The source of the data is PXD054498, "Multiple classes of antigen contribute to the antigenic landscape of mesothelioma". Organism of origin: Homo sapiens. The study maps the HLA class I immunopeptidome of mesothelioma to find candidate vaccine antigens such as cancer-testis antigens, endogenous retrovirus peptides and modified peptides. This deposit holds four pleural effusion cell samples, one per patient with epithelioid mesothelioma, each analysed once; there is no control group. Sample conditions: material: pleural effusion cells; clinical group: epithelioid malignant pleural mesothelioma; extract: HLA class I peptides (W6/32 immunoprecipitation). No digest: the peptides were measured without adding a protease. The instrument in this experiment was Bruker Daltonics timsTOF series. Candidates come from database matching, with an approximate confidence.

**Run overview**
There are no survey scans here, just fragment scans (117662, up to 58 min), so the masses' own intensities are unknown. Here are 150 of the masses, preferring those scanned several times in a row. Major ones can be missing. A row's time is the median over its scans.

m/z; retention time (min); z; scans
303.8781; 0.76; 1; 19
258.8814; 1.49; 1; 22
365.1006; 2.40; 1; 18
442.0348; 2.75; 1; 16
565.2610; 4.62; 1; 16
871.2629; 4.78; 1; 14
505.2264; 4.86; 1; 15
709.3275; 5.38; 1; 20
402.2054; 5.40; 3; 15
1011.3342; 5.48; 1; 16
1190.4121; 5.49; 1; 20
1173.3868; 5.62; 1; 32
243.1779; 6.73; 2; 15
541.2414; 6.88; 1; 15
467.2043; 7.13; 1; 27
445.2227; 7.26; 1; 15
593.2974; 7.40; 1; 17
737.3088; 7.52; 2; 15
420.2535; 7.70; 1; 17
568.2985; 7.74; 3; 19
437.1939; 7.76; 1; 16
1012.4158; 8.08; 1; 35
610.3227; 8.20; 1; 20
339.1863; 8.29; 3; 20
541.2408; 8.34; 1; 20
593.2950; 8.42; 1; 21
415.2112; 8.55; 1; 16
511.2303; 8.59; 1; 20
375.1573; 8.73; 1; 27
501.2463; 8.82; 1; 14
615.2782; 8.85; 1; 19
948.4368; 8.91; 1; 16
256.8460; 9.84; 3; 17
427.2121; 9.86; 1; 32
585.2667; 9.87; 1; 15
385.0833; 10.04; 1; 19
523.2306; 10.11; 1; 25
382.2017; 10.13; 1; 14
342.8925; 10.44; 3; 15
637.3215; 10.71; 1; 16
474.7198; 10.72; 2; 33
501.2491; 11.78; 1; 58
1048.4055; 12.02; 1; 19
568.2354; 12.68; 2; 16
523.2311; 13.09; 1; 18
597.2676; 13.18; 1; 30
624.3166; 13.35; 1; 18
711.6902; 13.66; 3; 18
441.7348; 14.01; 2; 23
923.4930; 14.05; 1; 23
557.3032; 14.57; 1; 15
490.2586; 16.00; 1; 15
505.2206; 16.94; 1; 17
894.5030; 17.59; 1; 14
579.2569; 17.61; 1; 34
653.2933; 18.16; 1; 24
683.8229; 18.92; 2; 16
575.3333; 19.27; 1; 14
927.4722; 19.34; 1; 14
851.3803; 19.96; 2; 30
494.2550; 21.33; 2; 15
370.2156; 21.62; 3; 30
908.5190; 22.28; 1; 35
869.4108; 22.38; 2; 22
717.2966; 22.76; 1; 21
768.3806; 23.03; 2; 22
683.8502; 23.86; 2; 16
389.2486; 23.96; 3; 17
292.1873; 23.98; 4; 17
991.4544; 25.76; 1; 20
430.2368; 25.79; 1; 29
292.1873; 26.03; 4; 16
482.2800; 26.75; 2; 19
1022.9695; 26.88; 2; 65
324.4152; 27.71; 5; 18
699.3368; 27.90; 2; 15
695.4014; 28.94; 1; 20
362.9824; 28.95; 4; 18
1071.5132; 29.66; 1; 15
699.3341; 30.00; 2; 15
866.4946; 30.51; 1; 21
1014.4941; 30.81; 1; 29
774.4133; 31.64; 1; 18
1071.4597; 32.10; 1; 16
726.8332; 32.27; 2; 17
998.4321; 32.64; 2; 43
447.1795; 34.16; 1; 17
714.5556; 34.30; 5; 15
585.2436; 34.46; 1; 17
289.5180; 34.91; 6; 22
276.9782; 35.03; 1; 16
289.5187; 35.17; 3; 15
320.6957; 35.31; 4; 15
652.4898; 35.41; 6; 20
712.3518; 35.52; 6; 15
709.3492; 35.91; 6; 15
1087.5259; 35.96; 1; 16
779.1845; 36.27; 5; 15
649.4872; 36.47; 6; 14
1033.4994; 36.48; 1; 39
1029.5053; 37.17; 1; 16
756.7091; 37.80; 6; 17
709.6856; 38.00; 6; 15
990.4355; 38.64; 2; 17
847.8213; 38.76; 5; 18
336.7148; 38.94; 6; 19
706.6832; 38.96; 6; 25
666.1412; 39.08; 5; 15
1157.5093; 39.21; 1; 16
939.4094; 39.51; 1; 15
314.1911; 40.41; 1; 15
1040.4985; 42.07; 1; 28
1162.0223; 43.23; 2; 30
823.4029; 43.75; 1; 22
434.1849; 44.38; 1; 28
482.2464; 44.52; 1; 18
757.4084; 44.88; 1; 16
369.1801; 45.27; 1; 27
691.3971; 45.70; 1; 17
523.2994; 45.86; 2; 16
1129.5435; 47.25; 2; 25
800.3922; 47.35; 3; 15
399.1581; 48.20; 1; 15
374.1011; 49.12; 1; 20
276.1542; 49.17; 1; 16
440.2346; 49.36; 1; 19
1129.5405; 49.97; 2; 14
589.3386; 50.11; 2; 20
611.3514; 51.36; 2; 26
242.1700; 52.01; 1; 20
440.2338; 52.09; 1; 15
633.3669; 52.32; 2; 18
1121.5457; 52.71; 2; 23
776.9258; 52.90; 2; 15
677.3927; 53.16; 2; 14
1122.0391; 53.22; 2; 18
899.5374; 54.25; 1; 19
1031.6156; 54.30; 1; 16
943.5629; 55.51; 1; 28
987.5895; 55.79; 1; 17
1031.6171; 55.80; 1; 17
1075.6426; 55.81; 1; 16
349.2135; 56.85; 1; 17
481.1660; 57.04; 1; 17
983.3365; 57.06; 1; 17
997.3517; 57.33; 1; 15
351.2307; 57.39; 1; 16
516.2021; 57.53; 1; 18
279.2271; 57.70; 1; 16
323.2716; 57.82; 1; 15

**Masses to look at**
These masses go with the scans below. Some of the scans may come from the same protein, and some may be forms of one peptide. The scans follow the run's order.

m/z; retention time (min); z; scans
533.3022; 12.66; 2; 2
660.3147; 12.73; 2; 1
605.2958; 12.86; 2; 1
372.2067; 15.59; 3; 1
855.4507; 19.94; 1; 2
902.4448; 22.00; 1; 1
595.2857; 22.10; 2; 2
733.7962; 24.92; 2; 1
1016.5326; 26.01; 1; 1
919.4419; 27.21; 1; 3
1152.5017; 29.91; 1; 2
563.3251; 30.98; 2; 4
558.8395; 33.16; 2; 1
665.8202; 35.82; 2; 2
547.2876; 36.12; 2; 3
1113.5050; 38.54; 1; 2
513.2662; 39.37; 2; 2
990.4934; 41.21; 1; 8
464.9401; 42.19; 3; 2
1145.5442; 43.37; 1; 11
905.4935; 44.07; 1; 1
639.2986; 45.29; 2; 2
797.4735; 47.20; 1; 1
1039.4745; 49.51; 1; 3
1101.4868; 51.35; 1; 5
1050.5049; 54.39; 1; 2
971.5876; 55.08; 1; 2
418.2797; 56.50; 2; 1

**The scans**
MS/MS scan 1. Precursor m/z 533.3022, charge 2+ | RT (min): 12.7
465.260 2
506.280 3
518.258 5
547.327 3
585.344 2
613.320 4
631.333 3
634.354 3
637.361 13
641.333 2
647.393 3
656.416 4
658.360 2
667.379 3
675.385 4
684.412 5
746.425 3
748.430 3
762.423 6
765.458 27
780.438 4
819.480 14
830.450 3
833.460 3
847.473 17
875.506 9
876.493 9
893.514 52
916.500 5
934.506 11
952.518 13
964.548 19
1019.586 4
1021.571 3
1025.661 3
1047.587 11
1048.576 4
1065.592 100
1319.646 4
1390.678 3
Ranking:
- TAQKRVYSL, 99%
Ion assignments:
547.327: internal-KRVY
585.344: b5
637.361: y5
656.416: a6
667.379: b6-NH3
684.412: b6
748.430: y6-NH3
765.458: y6
819.480: a7
830.450: b7-NH3
847.473: b7
875.506: y7-H2O
876.493: y7-NH3
893.514: y7
916.500: b8-H2O
934.506: b8
964.548: y8
1065.592: parent

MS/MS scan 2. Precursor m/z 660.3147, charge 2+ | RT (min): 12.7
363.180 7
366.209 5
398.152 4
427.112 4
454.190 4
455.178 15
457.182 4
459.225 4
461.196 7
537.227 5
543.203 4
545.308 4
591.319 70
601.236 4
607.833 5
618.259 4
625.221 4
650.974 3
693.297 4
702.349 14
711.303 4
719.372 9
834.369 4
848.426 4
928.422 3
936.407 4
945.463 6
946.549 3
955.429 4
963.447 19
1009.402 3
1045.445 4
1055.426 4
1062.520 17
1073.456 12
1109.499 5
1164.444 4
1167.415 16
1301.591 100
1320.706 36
Ranking:
- QEVDEQPQHPL, 99%
Ion assignments:
363.180: internal-PQH
366.209: y3
454.190: b4-H2O
455.178: b4-NH3
537.227: b9-H2O^2+
591.319: y5
601.236: b5
702.349: y6-NH3
711.303: b6-H2O
719.372: y6
848.426: y7
936.407: b8-H2O
945.463: y8-H2O
963.447: y8
1062.520: y9
1073.456: b9-H2O

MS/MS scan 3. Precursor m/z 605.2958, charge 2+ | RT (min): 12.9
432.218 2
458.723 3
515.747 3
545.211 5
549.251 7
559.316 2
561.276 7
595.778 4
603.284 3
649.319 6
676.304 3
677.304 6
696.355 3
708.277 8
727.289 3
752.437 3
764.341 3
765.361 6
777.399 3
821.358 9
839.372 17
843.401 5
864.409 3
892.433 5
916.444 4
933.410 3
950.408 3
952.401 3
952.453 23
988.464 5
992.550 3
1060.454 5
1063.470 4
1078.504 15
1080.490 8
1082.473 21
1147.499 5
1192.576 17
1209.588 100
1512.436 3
Ranking:
- KEIYDKDGEL, 99%
Ion assignments:
561.276: y5
649.319: b5
676.304: y6
777.399: b6
821.358: y7-H2O
839.372: y7
892.433: b7
952.453: y8
1060.454: b9-H2O
1063.470: y9-H2O
1078.504: b9
1209.588: parent

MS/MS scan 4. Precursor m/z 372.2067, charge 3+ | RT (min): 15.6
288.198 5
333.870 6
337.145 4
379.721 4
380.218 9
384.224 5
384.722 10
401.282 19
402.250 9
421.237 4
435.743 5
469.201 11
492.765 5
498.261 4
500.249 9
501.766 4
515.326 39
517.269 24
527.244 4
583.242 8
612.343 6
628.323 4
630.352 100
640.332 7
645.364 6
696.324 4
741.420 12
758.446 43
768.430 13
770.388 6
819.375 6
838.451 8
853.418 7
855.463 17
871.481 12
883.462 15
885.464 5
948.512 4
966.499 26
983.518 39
Ranking:
- LENKDNIRL, 99%
Ion assignments:
288.198: y2
401.282: y3
515.326: y4
612.343: y5-H2O
630.352: y5
696.324: b6-H2O
741.420: y6-NH3
758.446: y6
855.463: y7-NH3
966.499: b8-NH3
983.518: b8

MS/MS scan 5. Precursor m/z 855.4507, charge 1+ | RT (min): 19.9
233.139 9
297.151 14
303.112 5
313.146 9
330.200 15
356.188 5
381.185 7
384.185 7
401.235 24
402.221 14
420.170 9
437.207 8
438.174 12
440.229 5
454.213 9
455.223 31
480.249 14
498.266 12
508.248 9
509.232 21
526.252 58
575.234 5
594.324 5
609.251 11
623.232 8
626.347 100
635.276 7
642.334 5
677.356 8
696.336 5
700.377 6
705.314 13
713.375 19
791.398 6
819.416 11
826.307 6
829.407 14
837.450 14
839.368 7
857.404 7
Ranking:
- AASPQAPTL, 60%
- ASAPGAAPLT, 35%
More than one sequence is compatible with the scan.
Ion assignments for the first candidate:
297.151: internal-PQA
313.146: internal-SPQ
330.200: y3
384.185: internal-ASPQ
401.235: y4
437.207: b5-H2O
455.223: b5
498.266: a6
508.248: b6-H2O
509.232: b6-NH3
526.252: b6
626.347: y6
713.375: y7
837.450: parent-H2O

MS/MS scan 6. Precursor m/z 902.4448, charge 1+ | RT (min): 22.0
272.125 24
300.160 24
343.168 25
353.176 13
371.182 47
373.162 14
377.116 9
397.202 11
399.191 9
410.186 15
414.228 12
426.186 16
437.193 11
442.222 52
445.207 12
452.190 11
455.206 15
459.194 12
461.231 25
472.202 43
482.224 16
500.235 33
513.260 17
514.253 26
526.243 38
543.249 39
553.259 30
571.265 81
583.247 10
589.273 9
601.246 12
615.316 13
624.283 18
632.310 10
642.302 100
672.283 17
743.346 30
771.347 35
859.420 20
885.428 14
Ranking:
- GLEAEAAEL, 60%
- AEAVAEAEL, 25%
More than one sequence is compatible with the scan.
Ion assignments for the first candidate:
272.125: internal-AEA
300.160: b3
353.176: b4-H2O
371.182: b4
482.224: b5-H2O
500.235: b5
514.253: y5-H2O
553.259: b6-H2O
571.265: b6
624.283: b7-H2O
642.302: b7
743.346: a8
771.347: b8
885.428: parent-NH3

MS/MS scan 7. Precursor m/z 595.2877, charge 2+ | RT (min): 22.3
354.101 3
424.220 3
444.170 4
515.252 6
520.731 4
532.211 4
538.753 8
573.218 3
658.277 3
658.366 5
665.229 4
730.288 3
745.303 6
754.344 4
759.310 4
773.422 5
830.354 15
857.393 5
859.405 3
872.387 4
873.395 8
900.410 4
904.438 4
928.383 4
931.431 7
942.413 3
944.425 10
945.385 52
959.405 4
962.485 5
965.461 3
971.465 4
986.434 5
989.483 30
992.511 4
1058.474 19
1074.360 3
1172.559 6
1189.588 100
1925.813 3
Ranking:
- AESEDRAADLL, 99%
Ion assignments:
520.731: b10-H2O^2+
658.366: y6
759.310: b7
773.422: y7
830.354: b8
928.383: b9-NH3
945.385: b9
971.465: y9-H2O
989.483: y9
1058.474: b10

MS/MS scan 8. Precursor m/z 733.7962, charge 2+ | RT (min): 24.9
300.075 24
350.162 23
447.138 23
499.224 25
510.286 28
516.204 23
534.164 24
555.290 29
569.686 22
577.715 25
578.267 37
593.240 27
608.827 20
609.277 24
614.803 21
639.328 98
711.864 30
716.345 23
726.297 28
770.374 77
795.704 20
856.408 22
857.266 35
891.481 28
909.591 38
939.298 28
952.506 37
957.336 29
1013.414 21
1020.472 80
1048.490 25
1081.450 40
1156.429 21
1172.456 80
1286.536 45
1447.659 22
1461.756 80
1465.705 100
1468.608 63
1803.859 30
Ranking:
- DSDESYMEKSLY, 99%
Ion assignments:
300.075: b3-H2O
447.138: b4
510.286: y4
534.164: b5
577.715: b10-H2O^2+
639.328: y5
770.374: y6
939.298: b8-H2O
957.336: b8
1020.472: y8
1172.456: b10

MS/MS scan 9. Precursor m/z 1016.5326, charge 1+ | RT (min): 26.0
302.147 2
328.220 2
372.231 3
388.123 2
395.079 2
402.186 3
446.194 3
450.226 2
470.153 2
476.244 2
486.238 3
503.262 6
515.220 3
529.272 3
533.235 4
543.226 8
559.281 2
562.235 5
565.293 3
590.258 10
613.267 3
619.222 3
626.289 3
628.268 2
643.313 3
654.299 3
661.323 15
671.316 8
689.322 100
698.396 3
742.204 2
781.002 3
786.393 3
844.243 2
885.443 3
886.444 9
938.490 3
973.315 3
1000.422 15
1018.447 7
Ranking:
- GEMKSGVPVL, 99%
Ion assignments:
328.220: y3
515.220: b5-H2O
533.235: b5
590.258: b6
661.323: a7
671.316: b7-H2O
689.322: b7
885.443: b9

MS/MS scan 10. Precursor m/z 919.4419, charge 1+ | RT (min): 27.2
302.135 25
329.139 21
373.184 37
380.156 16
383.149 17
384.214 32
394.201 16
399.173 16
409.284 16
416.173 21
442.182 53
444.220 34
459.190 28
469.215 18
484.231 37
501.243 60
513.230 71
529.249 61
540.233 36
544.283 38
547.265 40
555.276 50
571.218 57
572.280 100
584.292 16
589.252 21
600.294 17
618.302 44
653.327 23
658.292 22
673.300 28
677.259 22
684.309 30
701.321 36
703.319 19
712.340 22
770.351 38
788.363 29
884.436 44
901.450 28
Ranking:
- TEAAAQESL, 90%
Ion assignments:
302.135: b3
373.184: b4
444.220: b5
529.249: y5-H2O
544.283: a6
547.265: y5
572.280: b6
600.294: y6-H2O
618.302: y6
684.309: b7-NH3
701.321: b7
770.351: b8-H2O
788.363: b8
901.450: parent-H2O

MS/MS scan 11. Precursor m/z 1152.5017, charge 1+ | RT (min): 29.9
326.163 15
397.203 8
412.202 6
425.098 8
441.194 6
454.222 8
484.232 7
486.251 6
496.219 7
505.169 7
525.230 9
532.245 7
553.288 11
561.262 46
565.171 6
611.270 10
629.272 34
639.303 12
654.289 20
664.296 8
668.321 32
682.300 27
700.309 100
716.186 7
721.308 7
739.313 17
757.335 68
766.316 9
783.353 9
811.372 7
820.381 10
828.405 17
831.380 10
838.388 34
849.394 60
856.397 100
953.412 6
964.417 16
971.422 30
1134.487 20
Ranking:
- STDPLDAGVDY, 99%
Ion assignments:
326.163: internal-DPL
397.203: internal-PLDA
441.194: internal-DPLD
454.222: internal-PLDAG
553.288: internal-PLDAGV
629.272: b6
682.300: b7-H2O
700.309: b7
739.313: b8-H2O
757.335: b8
828.405: a9
831.380: y8-H2O
838.388: b9-H2O
849.394: y8
856.397: b9
953.412: b10-H2O
964.417: y9
971.422: b10
1134.487: parent-H2O

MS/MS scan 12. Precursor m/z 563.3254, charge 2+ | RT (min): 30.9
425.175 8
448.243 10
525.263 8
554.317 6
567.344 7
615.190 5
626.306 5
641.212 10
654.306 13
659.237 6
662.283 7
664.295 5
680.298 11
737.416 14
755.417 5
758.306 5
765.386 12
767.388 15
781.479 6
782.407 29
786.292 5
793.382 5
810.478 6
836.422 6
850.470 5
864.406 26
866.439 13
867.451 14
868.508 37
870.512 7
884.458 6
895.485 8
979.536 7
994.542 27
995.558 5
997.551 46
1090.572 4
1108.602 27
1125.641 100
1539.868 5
Ranking: unassigned

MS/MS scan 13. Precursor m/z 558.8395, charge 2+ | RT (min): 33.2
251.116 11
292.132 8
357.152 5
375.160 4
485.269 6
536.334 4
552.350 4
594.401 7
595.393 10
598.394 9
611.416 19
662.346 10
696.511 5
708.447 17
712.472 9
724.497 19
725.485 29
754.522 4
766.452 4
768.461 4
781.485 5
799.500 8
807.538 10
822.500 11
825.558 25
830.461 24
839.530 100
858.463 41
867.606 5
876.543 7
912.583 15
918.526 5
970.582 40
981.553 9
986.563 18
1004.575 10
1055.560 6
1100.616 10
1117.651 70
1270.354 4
Ranking:
- KVKAALLTSW, 90%
Ion assignments:
292.132: y2
375.160: y3-H2O
594.401: b6-NH3
611.416: b6
696.511: a7
724.497: b7
807.538: b8-H2O
825.558: b8
912.583: b9
970.582: y9-H2O

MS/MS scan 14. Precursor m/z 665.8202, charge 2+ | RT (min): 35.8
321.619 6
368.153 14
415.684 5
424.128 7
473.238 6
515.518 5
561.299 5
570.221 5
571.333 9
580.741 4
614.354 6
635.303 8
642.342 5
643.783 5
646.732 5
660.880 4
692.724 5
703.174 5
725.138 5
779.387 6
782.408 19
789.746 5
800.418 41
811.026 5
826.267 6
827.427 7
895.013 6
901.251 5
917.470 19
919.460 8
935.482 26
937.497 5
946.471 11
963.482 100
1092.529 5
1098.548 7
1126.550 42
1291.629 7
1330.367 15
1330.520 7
Ranking:
- RVSDIAGTYYW, 99%
Ion assignments:
368.153: y2
473.238: b9-H2O^2+
571.333: b5
614.354: a6
642.342: b6
782.408: b8-H2O
800.418: b8
935.482: a9
946.471: b9-NH3
963.482: b9
1098.548: a10
1126.550: b10

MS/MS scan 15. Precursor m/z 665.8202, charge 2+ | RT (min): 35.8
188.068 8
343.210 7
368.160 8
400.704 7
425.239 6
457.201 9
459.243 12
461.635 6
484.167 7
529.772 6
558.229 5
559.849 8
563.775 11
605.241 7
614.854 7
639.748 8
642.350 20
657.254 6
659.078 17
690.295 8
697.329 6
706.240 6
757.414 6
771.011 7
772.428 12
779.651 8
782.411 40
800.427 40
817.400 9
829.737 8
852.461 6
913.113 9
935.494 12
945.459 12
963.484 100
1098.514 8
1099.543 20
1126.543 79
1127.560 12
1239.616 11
Same precursor as scan 14 and at about the same time. The peaks in common include scan 14's b6, b8, b9, b10 and y2.
Ranking:
- RVSDIAGTYYW, 99%
Ion assignments:
343.210: b3
368.160: y2
400.704: b8^2+
563.775: b10^2+
642.350: b6
772.428: a8
782.411: b8-H2O
800.427: b8
935.494: a9
945.459: b9-H2O
963.484: b9
1126.543: b10
1127.560: b10 M+1

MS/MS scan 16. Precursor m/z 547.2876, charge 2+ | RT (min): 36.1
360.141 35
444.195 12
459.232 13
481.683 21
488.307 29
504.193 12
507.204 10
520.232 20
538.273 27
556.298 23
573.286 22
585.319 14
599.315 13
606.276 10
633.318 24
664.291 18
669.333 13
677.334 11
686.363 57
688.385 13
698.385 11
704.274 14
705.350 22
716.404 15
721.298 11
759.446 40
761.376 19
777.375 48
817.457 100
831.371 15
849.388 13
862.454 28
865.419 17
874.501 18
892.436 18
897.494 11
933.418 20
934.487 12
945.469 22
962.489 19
Ranking:
- FETEVDKIL, 99%
Ion assignments:
360.141: b3-H2O
488.307: y4
507.204: b4
538.273: parent-H2O^2+
606.276: b5
698.385: y6-H2O
716.404: y6
721.298: b6
817.457: y7
831.371: b7-H2O
849.388: b7
934.487: a8
945.469: b8-NH3
962.489: b8

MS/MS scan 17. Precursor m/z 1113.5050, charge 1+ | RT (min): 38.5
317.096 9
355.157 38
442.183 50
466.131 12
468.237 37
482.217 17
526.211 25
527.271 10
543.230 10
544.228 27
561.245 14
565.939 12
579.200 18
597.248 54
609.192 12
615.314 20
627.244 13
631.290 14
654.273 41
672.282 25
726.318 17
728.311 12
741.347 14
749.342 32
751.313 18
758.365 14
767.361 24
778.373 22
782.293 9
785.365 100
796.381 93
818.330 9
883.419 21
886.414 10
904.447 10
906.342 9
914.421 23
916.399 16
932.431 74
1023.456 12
Ranking:
- ETSPEQLFY, 99%
Ion assignments:
355.157: internal-PEQ
468.237: internal-PEQL
526.211: b5-H2O
544.228: b5
615.314: internal-PEQLF
654.273: b6-H2O
672.282: b6
767.361: b7-H2O
778.373: y6-H2O
785.365: b7
796.381: y6
883.419: y7
904.447: a8
914.421: b8-H2O
932.431: b8

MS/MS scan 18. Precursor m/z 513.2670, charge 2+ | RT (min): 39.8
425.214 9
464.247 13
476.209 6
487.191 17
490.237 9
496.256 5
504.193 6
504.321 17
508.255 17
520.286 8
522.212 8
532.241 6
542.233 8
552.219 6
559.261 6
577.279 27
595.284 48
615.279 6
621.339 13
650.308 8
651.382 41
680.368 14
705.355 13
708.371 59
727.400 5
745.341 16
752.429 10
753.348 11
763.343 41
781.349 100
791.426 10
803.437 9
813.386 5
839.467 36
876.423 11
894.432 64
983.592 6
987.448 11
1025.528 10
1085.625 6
Ranking:
- GESTFKMIL, 99%
Ion assignments:
464.247: internal-STFK
504.321: y4
508.255: internal-TFKM
520.286: internal-FKMI
522.212: b5
650.308: b6
651.382: y5
752.429: y6
753.348: a7
763.343: b7-H2O
781.349: b7
839.467: y7
876.423: b8-H2O
894.432: b8
1025.528: parent

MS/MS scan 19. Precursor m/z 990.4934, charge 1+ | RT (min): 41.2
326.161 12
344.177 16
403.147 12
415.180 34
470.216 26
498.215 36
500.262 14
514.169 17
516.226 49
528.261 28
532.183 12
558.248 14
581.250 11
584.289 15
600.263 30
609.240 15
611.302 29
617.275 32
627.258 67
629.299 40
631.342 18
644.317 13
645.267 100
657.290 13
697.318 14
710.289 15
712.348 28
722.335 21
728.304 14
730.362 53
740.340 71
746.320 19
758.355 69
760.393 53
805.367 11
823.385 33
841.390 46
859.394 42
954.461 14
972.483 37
Ranking:
- TELGDELTL, 99%
Ion assignments:
344.177: b3
415.180: internal-ELGD
498.215: b5-H2O
516.226: b5
617.275: a6
627.258: b6-H2O
629.299: y6-H2O
645.267: b6
730.362: a7
740.340: b7-H2O
758.355: b7
760.393: y7
841.390: b8-H2O
859.394: b8
972.483: parent-H2O

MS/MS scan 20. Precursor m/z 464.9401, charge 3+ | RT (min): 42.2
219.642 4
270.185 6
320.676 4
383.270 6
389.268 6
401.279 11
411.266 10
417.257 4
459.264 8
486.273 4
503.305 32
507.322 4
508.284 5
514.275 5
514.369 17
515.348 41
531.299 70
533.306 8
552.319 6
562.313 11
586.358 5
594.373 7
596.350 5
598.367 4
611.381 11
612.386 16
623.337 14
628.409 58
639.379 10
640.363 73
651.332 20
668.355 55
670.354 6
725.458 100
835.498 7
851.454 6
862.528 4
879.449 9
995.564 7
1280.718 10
Ranking:
- RLFNHPNILRL, 99%
Ion assignments:
270.185: b2
383.270: y3-H2O
389.268: a3
401.279: y3
417.257: b3
459.264: parent-NH3^3+
503.305: a4
514.275: b4-NH3
514.369: y4
531.299: b4
562.313: y9^2+
594.373: internal-PNILR
611.381: y5-NH3
628.409: y5
640.363: a5
651.332: b5-NH3
668.355: b5
725.458: y6
851.454: a7
862.528: y7
879.449: b7

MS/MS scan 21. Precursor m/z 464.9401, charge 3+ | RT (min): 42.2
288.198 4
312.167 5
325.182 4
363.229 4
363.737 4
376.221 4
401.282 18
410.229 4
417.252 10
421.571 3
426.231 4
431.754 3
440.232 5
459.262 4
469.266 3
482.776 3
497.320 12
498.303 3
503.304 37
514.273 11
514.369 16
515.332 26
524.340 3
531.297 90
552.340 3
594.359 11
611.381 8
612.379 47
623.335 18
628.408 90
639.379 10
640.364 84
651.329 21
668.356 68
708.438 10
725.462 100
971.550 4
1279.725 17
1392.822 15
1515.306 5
Same precursor as scan 20 and at about the same time. Shared peaks include scan 20's b3, b4, b5, y3, y4, y5 and y6.
Ranking:
- RLFNHPNILRL, 99%
Ion assignments:
288.198: y2
325.182: internal-PNI
363.229: y6^2+
401.282: y3
417.252: b3
431.754: y7^2+
440.232: b7^2+
459.262: parent-NH3^3+
497.320: y4-NH3
503.304: a4
514.273: b4-NH3
514.369: y4
531.297: b4
594.359: internal-PNILR
611.381: y5-NH3
628.408: y5
640.364: a5
651.329: b5-NH3
668.356: b5
708.438: y6-NH3
725.462: y6
1392.822: parent

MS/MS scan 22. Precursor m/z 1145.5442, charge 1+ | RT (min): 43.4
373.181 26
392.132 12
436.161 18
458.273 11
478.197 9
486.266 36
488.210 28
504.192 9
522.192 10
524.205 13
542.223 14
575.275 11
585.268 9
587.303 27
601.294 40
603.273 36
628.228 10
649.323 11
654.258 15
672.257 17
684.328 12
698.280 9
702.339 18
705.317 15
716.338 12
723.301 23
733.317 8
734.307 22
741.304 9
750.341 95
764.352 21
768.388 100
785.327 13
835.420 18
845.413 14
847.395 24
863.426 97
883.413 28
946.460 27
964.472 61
Ranking:
- YVDPQFLTY, 99%
Ion assignments:
373.181: internal-PQF
486.266: internal-PQFL
488.210: internal-DPQF
575.275: a5
585.268: b5-H2O
603.273: b5
733.317: b6-NH3
750.341: b6
768.388: y6
835.420: a7
845.413: b7-H2O
863.426: b7
883.413: y7
946.460: b8-H2O
964.472: b8

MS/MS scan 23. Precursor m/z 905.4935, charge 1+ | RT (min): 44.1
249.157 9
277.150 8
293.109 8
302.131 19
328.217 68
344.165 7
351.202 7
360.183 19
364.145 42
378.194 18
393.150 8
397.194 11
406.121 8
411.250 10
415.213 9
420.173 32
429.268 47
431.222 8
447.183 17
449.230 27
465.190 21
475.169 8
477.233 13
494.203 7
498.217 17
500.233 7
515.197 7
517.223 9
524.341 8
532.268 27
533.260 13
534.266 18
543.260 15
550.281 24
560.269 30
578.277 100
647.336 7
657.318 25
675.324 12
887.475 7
Ranking:
- AEYLTPVL, 90%
Ion assignments:
249.157: internal-YL-CO
277.150: internal-YL
293.109: internal-EY
328.217: y3
360.183: internal-YLT-H2O
364.145: b3
378.194: internal-YLT
411.250: y4-H2O
429.268: y4
449.230: a4
477.233: b4
524.341: y5-H2O
550.281: a5
560.269: b5-H2O
578.277: b5
647.336: a6
657.318: b6-H2O
675.324: b6
887.475: parent-H2O

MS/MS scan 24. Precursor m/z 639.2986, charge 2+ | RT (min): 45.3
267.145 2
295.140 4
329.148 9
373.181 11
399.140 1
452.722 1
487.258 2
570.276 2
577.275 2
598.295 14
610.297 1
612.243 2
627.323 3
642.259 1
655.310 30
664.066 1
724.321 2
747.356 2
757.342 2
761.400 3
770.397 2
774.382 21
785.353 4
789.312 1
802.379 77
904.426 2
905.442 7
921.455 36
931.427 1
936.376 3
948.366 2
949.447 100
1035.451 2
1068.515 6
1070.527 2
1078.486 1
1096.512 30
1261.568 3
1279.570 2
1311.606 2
Ranking:
- RTDPQGFFFY, 99%
Ion assignments:
267.145: internal-FF-CO
295.140: internal-FF
329.148: y2
373.181: b3
577.275: internal-PQGFF
598.295: b5
627.323: a6
655.310: b6
774.382: a7
785.353: b7-NH3
802.379: b7
921.455: a8
931.427: b8-H2O
949.447: b8
1068.515: a9
1096.512: b9

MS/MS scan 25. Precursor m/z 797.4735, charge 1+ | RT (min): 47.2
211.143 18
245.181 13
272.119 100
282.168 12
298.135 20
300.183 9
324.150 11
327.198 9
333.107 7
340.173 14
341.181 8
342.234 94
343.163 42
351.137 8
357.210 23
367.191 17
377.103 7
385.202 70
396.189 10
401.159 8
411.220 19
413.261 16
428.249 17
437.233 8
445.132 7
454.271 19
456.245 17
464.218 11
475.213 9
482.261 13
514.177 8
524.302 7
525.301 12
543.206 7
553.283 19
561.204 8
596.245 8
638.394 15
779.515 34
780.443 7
Ranking:
- GDVIAPLI, 60%
- AEALAPLL, 30%
More than one sequence is compatible with the scan.
Ion assignments for the first candidate:
211.143: internal-PL
245.181: y2
272.119: b3
342.234: y3
357.210: a4
367.191: b4-H2O
385.202: b4
413.261: y4
428.249: a5
456.245: b5
525.301: a6
553.283: b6
780.443: parent-NH3

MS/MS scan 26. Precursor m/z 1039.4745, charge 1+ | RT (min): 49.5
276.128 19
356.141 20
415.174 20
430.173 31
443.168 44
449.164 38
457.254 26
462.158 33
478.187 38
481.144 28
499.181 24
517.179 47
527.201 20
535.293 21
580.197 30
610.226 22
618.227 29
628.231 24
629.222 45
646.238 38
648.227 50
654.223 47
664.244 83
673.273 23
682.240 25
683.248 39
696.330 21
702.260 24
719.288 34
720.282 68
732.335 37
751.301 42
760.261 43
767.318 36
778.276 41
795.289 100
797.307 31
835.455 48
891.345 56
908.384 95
Ranking:
- GEDSQFMIL, 98%
Ion assignments:
478.187: internal-DSQF
499.181: b5-H2O
517.179: b5
646.238: b6-H2O
664.244: b6
778.276: b7-NH3
795.289: b7
891.345: b8-NH3
908.384: b8

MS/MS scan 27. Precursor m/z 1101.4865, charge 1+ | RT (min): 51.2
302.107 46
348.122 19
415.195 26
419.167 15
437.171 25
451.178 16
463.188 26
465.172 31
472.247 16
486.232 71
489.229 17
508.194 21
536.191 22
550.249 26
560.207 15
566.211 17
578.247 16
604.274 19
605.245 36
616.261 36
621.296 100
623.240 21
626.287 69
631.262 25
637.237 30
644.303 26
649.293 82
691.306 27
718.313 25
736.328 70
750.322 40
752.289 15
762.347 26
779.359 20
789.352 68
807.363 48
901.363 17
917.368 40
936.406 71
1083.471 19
Ranking:
- ALWDYSAEF, 99%
Ion assignments:
415.195: internal-LWD
437.171: internal-DYSA
451.178: internal-YSAE
465.172: internal-WDY
486.232: b4
616.261: y5
621.296: a5
649.293: b5
718.313: b6-H2O
736.328: b6
779.359: a7
789.352: b7-H2O
807.363: b7
917.368: y7
936.406: b8
1083.471: parent-H2O

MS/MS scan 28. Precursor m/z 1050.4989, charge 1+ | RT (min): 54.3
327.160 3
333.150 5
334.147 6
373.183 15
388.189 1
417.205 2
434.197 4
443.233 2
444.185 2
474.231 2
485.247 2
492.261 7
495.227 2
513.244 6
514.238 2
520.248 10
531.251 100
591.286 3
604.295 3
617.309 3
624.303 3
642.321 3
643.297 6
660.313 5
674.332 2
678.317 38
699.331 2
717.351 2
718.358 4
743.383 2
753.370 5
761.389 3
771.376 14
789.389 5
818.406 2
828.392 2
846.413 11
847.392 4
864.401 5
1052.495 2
Ranking:
- SVWFPTAGW, 99%
Ion assignments:
327.160: internal-PTAG
333.150: y3
334.147: internal-WF
373.183: b3
417.205: internal-FPTA
434.197: y4
492.261: a4
513.244: y5-H2O
520.248: b4
531.251: y5
617.309: b5
660.313: y6-H2O
678.317: y6
718.358: b6
761.389: a7
771.376: b7-H2O
789.389: b7
818.406: a8
828.392: b8-H2O
846.413: b8
864.401: y7

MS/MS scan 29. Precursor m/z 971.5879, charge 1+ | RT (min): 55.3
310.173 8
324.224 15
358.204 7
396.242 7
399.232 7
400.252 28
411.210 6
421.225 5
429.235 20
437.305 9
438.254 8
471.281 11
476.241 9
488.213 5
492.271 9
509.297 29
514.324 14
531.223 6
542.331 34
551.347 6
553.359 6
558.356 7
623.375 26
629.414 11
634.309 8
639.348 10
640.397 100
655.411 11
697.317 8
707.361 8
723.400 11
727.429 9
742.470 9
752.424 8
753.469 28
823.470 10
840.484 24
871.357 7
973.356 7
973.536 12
Ranking:
- FALPILNAL, 98%
Ion assignments:
324.224: internal-LPI
429.235: b4
437.305: internal-LPIL
509.297: internal-PILNA
514.324: a5
542.331: b5
623.375: y6-NH3
640.397: y6
655.411: b6
752.424: b7-NH3
753.469: y7
823.470: b8-NH3
840.484: b8

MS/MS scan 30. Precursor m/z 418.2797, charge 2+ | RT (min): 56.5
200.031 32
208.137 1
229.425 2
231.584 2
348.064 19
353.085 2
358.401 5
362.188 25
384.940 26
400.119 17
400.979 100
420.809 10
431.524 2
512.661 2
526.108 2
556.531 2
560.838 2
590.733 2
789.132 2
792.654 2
Ranking: no reliable match

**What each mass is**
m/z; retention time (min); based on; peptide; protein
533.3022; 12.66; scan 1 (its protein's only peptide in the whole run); TAQKRVYSL; RGS2 (rests on one peptide)
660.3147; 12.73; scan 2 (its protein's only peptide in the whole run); QEVDEQPQHPL; PEBP1 (rests on one peptide)
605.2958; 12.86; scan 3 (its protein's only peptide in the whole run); KEIYDKDGEL; PHACTR1 (rests on one peptide)
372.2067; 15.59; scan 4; LENKDNIRL; ATG3
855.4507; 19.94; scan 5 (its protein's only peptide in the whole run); AASPQAPTL (uncertain); SREBF2, if the peptide is right (rests on one peptide)
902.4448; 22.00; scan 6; GLEAEAAEL (uncertain); -
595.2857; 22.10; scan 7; AESEDRAADLL; BOD1L1
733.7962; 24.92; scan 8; DSDESYMEKSLY; CLSPN
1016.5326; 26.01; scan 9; GEMKSGVPVL; PDCD4
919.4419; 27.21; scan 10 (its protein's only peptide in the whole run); TEAAAQESL; PPFIA2 (rests on one peptide)
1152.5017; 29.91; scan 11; STDPLDAGVDY; ANKRD52
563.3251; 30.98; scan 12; not assigned; -
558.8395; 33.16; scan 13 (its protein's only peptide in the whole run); KVKAALLTSW; IFNAR1 (rests on one peptide)
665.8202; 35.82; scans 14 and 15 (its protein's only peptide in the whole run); RVSDIAGTYYW; APBB2 (rests on one peptide)
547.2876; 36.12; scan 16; FETEVDKIL; DDX47
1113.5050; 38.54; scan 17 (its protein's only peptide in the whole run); ETSPEQLFY; DSCAML1 (rests on one peptide)
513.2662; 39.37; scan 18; GESTFKMIL; PDCD4
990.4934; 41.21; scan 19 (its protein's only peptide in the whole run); TELGDELTL; SREBF2 (rests on one peptide)
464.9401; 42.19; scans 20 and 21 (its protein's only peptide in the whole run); RLFNHPNILRL; STK16 (rests on one peptide)
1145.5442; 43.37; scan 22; YVDPQFLTY; PJA2 (or a close relative)
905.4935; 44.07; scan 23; AEYLTPVL; ATG3
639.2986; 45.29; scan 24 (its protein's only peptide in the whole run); RTDPQGFFFY; PLCB1 (rests on one peptide)
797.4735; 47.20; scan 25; GDVIAPLI (uncertain); -
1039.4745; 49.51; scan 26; GEDSQFMIL; CLSPN
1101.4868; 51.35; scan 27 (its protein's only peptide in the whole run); ALWDYSAEF; PPP1R13L (rests on one peptide)
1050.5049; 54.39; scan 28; SVWFPTAGW; CARD8
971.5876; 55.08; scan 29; FALPILNAL; DDX47
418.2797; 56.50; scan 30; not assigned; -

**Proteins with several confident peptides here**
- Scans 4 and 23: 2 peptides of Ubiquitin-like-conjugating enzyme ATG3 (ATG3, Q9NT62). These scans cover residues 16-23 and 128-136 of its 314 residues.
- Scans 8 and 26: 2 peptides of Claspin (CLSPN, Q9HAW4). These scans cover residues 109-120 and 1201-1209 of its 1339 residues.
- Scans 9 and 18: 2 peptides of Programmed cell death protein 4 (PDCD4, Q53EL6). These scans cover residues 194-203 and 376-384 of its 469 residues.
- Scans 16 and 29: 2 peptides of Probable ATP-dependent RNA helicase DDX47 (DDX47, Q9H0S4). These scans cover residues 78-86 and 184-192 of its 455 residues.